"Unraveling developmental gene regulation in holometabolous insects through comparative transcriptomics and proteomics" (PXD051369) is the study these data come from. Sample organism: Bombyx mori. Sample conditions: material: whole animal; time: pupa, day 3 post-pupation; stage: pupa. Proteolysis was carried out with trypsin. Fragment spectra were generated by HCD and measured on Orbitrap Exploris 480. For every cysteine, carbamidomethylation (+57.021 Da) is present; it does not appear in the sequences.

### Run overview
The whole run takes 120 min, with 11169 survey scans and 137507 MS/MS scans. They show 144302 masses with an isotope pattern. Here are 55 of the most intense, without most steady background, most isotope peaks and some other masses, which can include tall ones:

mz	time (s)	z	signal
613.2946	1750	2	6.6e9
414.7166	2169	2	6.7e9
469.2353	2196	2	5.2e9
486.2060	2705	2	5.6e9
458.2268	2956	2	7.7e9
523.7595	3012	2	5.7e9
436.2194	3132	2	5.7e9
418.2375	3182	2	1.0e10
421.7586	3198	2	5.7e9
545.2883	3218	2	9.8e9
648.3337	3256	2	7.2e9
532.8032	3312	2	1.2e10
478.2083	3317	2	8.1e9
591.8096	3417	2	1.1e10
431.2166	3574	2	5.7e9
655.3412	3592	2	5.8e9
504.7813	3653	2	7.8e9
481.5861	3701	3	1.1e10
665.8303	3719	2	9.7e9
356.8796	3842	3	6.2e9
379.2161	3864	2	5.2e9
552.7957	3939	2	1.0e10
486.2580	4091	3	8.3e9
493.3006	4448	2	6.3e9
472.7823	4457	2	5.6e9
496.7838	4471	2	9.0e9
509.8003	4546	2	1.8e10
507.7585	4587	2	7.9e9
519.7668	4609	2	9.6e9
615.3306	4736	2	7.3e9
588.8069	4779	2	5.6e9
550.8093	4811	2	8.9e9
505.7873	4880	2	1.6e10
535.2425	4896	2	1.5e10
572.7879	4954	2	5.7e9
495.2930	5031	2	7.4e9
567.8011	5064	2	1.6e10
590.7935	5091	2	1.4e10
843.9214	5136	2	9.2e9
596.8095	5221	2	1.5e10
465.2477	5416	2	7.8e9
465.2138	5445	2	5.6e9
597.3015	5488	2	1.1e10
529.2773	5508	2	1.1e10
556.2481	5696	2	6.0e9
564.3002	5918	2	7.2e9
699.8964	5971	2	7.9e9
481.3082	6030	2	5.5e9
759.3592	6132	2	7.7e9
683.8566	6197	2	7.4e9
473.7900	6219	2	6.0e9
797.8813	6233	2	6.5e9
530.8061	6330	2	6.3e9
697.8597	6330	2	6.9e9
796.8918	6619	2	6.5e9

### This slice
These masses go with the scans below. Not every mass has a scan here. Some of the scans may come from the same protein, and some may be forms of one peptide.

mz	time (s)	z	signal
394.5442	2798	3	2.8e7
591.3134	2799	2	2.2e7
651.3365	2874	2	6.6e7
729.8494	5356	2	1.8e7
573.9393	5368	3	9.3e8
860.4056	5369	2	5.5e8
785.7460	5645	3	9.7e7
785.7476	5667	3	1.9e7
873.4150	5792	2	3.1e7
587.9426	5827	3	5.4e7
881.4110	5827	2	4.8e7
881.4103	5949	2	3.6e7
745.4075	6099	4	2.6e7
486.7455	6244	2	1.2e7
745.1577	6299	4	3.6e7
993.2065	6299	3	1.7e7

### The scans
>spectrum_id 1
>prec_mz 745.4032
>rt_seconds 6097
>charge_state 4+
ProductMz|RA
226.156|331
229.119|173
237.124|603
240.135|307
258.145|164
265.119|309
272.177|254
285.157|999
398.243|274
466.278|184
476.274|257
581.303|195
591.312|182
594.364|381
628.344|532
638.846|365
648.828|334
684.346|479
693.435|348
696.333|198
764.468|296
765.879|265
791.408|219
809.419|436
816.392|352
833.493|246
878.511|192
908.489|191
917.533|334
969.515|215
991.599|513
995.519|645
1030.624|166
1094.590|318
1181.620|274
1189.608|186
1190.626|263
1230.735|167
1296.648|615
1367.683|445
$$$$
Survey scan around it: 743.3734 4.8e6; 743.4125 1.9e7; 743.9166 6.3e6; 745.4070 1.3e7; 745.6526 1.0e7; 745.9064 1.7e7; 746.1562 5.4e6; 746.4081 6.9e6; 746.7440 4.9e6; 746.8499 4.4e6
Interpretation: GNLIPKPASLVASVTYAN[Deamidated]SVSVLDDKYR (99%)
Annotated peaks: 226.156 (int(PK)), 229.119 (int(LD)), 237.124 (int(TY-CO)), 240.135 (int(VAS-H2O)), 258.145 (int(VAS)), 265.119 (int(TY)), 285.157 (b3), 398.243 (b4), 466.278 (y3), 581.303 (y4), 591.312 (y10²⁺), 594.364 (int(PKPASL)), 648.828 (y11²⁺), 684.346 (y12²⁺), 696.333 (y5), 765.879 (y13²⁺), 791.408 (y6-H2O), 809.419 (y6), 878.511 (b9), 908.489 (y7), 991.599 (b10), 995.519 (y8), 1094.590 (y9), 1181.620 (y10), 1230.735 (b13-H2O), 1296.648 (y11), 1367.683 (y12)

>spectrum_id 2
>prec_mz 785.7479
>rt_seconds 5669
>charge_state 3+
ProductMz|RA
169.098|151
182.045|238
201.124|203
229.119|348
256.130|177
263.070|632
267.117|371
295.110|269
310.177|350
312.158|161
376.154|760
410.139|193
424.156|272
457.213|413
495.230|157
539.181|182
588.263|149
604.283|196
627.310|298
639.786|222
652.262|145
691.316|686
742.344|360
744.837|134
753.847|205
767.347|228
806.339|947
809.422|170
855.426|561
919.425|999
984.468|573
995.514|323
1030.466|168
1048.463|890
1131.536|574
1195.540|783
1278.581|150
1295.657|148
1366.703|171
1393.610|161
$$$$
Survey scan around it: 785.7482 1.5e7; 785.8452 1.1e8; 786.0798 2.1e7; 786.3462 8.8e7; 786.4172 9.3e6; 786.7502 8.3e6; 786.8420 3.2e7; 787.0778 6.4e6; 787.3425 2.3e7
Interpretation: PASLVASVTYANSVSVLDDKYR (80%)
Annotated peaks: 169.098 (b2), 256.130 (b3), 809.422 (y6), 995.514 (y8), 1295.657 (y11), 1366.703 (y12)

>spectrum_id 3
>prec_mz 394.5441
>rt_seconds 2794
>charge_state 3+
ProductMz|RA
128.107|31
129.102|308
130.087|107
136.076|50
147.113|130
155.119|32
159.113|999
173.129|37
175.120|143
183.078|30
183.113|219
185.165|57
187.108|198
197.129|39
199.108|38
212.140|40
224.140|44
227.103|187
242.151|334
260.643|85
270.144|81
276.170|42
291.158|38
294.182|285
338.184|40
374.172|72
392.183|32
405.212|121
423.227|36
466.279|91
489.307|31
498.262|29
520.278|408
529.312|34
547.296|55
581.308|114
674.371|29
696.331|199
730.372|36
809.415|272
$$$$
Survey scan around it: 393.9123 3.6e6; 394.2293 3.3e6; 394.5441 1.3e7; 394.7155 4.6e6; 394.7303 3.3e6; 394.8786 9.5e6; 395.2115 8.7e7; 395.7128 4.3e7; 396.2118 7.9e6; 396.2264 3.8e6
Relative to scan 1, this peptide measures about 1796.97 Da lighter. The peaks in common include that scan's y3, y4, y5 and y6.
Interpretation: SVSVLDDKYR (99%)
Annotated peaks: 136.076 (imm(Y)), 159.113 (a2), 175.120 (y1), 187.108 (b2), 291.158 (y4²⁺), 338.184 (y2), 405.212 (y6²⁺), 466.279 (y3), 498.262 (y8²⁺), 581.308 (y4), 696.331 (y5), 809.415 (y6)

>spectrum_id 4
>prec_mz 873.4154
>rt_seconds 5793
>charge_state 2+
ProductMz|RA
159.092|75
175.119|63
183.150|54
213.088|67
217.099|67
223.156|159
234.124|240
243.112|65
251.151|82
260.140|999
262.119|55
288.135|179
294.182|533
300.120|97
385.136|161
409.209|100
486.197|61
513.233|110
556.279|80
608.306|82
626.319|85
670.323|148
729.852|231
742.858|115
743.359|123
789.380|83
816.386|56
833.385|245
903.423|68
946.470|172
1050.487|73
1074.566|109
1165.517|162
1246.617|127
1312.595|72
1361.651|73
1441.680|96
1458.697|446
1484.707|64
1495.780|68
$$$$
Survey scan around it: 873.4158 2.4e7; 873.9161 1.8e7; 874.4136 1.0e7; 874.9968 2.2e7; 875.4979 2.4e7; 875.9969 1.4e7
Interpretation: [Delta:H(2)C(2)]-NFPDGDKLYNFDFK (80%)
Annotated peaks: 213.088 (int(PD)), 234.124 (int(NF-CO)), 260.140 (a2), 262.119 (int(NF)), 288.135 (b2), 294.182 (y2), 385.136 (int(PDGD)), 409.209 (y3), 513.233 (int(PDGDK)), 556.279 (y4), 626.319 (int(PDGDKL)), 670.323 (y5), 729.852 (y12²⁺), 833.385 (y6), 946.470 (y7), 1074.566 (y8), 1246.617 (y10), 1361.651 (y11), 1441.680 (y12-NH3), 1458.697 (y12)

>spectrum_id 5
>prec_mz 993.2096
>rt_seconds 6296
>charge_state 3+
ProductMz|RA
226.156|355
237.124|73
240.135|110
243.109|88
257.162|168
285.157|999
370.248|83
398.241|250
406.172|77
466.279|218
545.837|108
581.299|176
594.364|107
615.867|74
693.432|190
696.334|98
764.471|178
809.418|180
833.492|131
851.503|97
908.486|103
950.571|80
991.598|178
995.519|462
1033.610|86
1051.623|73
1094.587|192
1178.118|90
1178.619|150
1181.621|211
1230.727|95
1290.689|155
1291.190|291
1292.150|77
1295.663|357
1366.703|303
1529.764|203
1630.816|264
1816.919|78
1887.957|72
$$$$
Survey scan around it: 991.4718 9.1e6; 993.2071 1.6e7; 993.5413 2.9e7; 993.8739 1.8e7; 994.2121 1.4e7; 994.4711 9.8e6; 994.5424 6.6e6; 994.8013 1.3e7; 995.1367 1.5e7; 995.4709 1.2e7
Compared with scan 1, the neutral mass is about 0.98 Da lighter. Shared peaks include scan 1's b10, y3, y5, y6, y7, y8, y9 and y10. Moved by the same mass: that scan's y11 to 1295.663, y12 to 1366.703.
Interpretation: GNLIPKPASLVASVTYANSVSVLDDKYR (99%)
Annotated peaks: 226.156 (int(PK)), 257.162 (a3), 285.157 (b3), 370.248 (a4), 398.241 (b4), 466.279 (y3), 545.837 (b11²⁺), 594.364 (int(PKPASL)), 615.867 (b13-H2O²⁺), 696.334 (y5), 809.418 (y6), 908.486 (y7), 991.598 (b10), 995.519 (y8), 1094.587 (y9), 1178.118 (y22²⁺), 1178.619 (y22²⁺+i), 1181.621 (y10), 1230.727 (b13-H2O), 1290.689 (y24²⁺), 1291.190 (y24²⁺+i), 1295.663 (y11), 1366.703 (y12), 1529.764 (y13), 1630.816 (y14), 1816.919 (y16), 1887.957 (y17)

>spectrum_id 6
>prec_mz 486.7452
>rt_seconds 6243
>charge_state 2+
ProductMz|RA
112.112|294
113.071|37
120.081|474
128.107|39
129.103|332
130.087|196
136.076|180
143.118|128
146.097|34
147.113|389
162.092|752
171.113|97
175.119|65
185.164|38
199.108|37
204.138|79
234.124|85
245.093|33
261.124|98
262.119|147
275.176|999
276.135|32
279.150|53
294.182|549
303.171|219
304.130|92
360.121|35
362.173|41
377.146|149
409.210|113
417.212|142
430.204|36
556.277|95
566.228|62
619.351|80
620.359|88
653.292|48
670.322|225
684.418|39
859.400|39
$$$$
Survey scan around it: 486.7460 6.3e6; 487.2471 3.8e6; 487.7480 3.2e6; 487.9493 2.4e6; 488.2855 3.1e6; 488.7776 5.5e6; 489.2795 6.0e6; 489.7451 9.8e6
Interpretation: unassigned

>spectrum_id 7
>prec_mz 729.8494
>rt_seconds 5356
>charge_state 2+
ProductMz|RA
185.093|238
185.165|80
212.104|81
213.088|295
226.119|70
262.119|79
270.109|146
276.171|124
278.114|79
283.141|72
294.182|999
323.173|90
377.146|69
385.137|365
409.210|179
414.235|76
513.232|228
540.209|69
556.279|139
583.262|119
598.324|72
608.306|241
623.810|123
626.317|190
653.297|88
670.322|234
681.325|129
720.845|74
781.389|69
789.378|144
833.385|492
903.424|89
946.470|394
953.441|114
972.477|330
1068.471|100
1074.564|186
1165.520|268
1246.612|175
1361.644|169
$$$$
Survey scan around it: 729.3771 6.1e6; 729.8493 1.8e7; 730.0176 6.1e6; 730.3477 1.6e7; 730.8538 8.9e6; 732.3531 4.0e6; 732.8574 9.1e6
Interpretation: PDGDKLYNFDFK (99%)
Annotated peaks: 185.093 (a2), 213.088 (b2), 262.119 (int(NF)), 270.109 (b3), 276.171 (y2-H2O), 278.114 (int(YN)), 294.182 (y2), 377.146 (int(NFD)), 385.137 (b4), 409.210 (y3), 414.235 (int(GDKL)), 513.232 (b5), 540.209 (int(YNFD)), 556.279 (y4), 583.262 (b10²⁺), 598.324 (a6), 608.306 (b6-H2O), 623.810 (y10²⁺), 626.317 (b6), 653.297 (y5-NH3), 670.322 (y5), 681.325 (y11²⁺), 720.845 (p-H2O²⁺), 789.378 (b7), 833.385 (y6), 903.424 (b8), 946.470 (y7), 1074.564 (y8), 1165.520 (b10), 1246.612 (y10), 1361.644 (y11)

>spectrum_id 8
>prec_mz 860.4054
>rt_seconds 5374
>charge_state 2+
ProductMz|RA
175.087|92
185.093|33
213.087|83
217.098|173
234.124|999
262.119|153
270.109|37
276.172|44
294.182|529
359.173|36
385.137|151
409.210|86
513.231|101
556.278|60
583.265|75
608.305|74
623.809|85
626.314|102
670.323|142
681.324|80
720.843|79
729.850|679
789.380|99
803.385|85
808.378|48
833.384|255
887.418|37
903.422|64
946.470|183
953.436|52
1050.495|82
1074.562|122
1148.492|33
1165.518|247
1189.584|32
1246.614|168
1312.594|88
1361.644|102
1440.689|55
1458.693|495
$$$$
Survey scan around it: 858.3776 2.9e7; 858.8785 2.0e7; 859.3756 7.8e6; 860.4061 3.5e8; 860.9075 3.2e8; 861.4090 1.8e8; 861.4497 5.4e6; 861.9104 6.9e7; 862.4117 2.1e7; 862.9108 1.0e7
Relative to scan 7, the neutral mass is about 261.11 Da heavier. Recurring here: scan 7's y5, y6, y7, y8, y10, y10²⁺, y11 and y11²⁺. Shifted by that mass: scan 7's b7 to 1050.495 (b9 here).
Interpretation: NFPDGDKLYNFDFK (99%)
Annotated peaks: 185.093 (int(PD-CO)), 213.087 (int(PD)), 234.124 (a2), 262.119 (b2), 270.109 (int(PDG)), 276.172 (y2-H2O), 294.182 (y2), 359.173 (b3), 385.137 (int(PDGD)), 409.210 (y3), 513.231 (int(PDGDK)), 556.278 (y4), 623.809 (y10²⁺), 626.314 (int(PDGDKL)), 670.323 (y5), 681.324 (y11²⁺), 720.843 (y12-H2O²⁺), 729.850 (y12²⁺), 803.385 (y13²⁺), 833.384 (y6), 946.470 (y7), 1050.495 (b9), 1074.562 (y8), 1189.584 (y9), 1246.614 (y10), 1361.644 (y11), 1440.689 (y12-H2O), 1458.693 (y12)

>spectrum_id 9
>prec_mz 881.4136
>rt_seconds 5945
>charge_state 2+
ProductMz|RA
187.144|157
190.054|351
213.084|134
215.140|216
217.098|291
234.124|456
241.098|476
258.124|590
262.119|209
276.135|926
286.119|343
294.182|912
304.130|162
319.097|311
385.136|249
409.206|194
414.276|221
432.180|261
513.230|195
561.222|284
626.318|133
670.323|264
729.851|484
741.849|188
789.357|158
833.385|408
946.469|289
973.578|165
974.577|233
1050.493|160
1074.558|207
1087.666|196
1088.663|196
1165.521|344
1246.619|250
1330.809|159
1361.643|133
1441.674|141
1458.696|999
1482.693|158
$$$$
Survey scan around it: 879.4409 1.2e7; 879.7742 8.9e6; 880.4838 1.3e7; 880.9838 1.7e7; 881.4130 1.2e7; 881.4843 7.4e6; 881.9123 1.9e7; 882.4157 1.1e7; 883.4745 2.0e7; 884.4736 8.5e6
Relative to scan 8, this peptide measures about 42.02 Da heavier. Shared peaks include scan 8's y5, y6, y7, y8, y10, y11, y12 and y12²⁺. Moved by the same mass: scan 8's b2 to 304.130.
Interpretation: [Acetyl]-NFPDGDKLYNFDFK (70%)
Annotated peaks: 234.124 (int(NF-CO)), 262.119 (int(NF)), 276.135 (a2), 286.119 (b2-H2O), 294.182 (y2), 304.130 (b2), 385.136 (int(PDGD)), 409.206 (y3), 513.230 (int(PDGDK)), 626.318 (int(PDGDKL)), 670.323 (y5), 729.851 (y12²⁺), 833.385 (y6), 946.469 (y7), 1074.558 (y8), 1246.619 (y10), 1361.643 (y11), 1441.674 (y12-NH3), 1458.696 (y12)

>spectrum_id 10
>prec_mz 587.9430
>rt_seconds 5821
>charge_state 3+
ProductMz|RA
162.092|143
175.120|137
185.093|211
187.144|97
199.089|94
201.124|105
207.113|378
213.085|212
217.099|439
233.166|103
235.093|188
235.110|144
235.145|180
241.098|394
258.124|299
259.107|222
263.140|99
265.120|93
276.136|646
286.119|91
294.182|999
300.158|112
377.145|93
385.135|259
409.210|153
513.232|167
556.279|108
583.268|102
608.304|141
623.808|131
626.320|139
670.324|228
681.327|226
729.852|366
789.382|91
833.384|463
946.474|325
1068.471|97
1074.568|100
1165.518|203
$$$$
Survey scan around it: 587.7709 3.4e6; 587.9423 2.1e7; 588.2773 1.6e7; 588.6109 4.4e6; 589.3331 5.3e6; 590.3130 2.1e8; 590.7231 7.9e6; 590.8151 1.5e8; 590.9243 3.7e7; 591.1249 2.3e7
Relative to scan 8, this peptide measures about 42.01 Da heavier. Recurring here: scan 8's y4, y5, y6, y7, y8, y10²⁺, y11²⁺ and y12²⁺.
Interpretation: [Acetyl]-NFPDGDKLYNFDFK (85%)
Annotated peaks: 276.136 (a2), 286.119 (b2-H2O), 294.182 (y2), 377.145 (int(NFD)), 385.135 (int(PDGD)), 409.210 (y3), 513.232 (int(PDGDK)), 556.279 (y4), 623.808 (y10²⁺), 626.320 (int(PDGDKL)), 670.324 (y5), 681.327 (y11²⁺), 729.852 (y12²⁺), 833.384 (y6), 946.474 (y7), 1074.568 (y8)

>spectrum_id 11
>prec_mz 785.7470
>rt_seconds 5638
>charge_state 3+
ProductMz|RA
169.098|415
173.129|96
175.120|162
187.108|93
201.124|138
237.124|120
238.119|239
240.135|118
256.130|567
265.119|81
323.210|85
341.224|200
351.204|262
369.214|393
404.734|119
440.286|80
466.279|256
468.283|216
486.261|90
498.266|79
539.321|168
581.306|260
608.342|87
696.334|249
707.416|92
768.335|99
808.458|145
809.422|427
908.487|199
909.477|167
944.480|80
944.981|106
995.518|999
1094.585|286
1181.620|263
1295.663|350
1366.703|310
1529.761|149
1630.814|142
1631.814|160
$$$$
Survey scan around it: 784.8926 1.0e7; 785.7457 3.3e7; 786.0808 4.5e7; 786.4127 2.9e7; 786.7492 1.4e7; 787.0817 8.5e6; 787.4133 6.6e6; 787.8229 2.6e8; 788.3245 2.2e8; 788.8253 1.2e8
Compared with scan 5, the neutral mass is about 622.39 Da lighter. The peaks in common include that scan's y7, y8, y9, y10, y11, y12, y13 and y14. Shifted by that mass: that scan's b10 to 369.214 (b4 here).
Interpretation: PASLVASVTYANSVSVLDDKYR (99%)
Annotated peaks: 169.098 (b2), 173.129 (int(SL-CO)), 175.120 (y1), 187.108 (int(SV)), 201.124 (int(SL)), 237.124 (int(TY-CO)), 238.119 (b3-H2O), 256.130 (b3), 265.119 (int(TY)), 351.204 (b4-H2O), 369.214 (b4), 440.286 (a5), 466.279 (y3), 468.283 (b5), 498.266 (y8²⁺), 539.321 (b6), 581.306 (y4), 608.342 (b7-H2O), 696.334 (y5), 707.416 (b8-H2O), 808.458 (b9-H2O), 809.422 (y6), 908.487 (y7), 944.480 (y17²⁺), 944.981 (y17²⁺+i), 995.518 (y8), 1094.585 (y9), 1181.620 (y10), 1295.663 (y11), 1366.703 (y12), 1529.761 (y13), 1630.814 (y14), 1631.814 (y14+i)

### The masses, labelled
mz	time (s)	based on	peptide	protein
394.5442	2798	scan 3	SVSVLDDKYR	Apolipophorins (A0A8R2AHC4)
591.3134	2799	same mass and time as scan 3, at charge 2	SVSVLDDKYR	Apolipophorins (A0A8R2AHC4)
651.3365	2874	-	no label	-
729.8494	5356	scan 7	PDGDKLYNFDFK	Apolipophorins (A0A8R2AHC4)
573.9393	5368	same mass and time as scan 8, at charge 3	NFPDGDKLYNFDFK	Apolipophorins (A0A8R2AHC4)
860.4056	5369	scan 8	NFPDGDKLYNFDFK	Apolipophorins (A0A8R2AHC4)
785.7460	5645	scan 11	PASLVASVTYANSVSVLDDKYR	Apolipophorins (A0A8R2AHC4)
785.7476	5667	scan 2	PASLVASVTYANSVSVLDDKYR (uncertain)	Apolipophorins (A0A8R2AHC4), if the peptide is right
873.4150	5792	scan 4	[Delta:H(2)C(2)]-NFPDGDKLYNFDFK (uncertain)	Apolipophorins (A0A8R2AHC4), if the peptide is right
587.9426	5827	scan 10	[Acetyl]-NFPDGDKLYNFDFK	Apolipophorins (A0A8R2AHC4)
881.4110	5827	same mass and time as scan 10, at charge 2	[Acetyl]-NFPDGDKLYNFDFK	Apolipophorins (A0A8R2AHC4)
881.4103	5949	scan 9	[Acetyl]-NFPDGDKLYNFDFK (uncertain)	Apolipophorins (A0A8R2AHC4), if the peptide is right
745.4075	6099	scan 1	GNLIPKPASLVASVTYAN[Deamidated]SVSVLDDKYR	Apolipophorins (A0A8R2AHC4)
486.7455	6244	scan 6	no label	-
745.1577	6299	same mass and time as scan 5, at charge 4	GNLIPKPASLVASVTYANSVSVLDDKYR	Apolipophorins (A0A8R2AHC4)
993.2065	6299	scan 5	GNLIPKPASLVASVTYANSVSVLDDKYR	Apolipophorins (A0A8R2AHC4)

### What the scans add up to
- Scans 1, 3, 5, 7, 8, 10 and 11: 5 peptides of Apolipophorins (A0A8R2AHC4). These scans cover residues 1627-1640 and 1645-1672 of its 3317 residues. Scans 2, 4 and 9 may belong here too.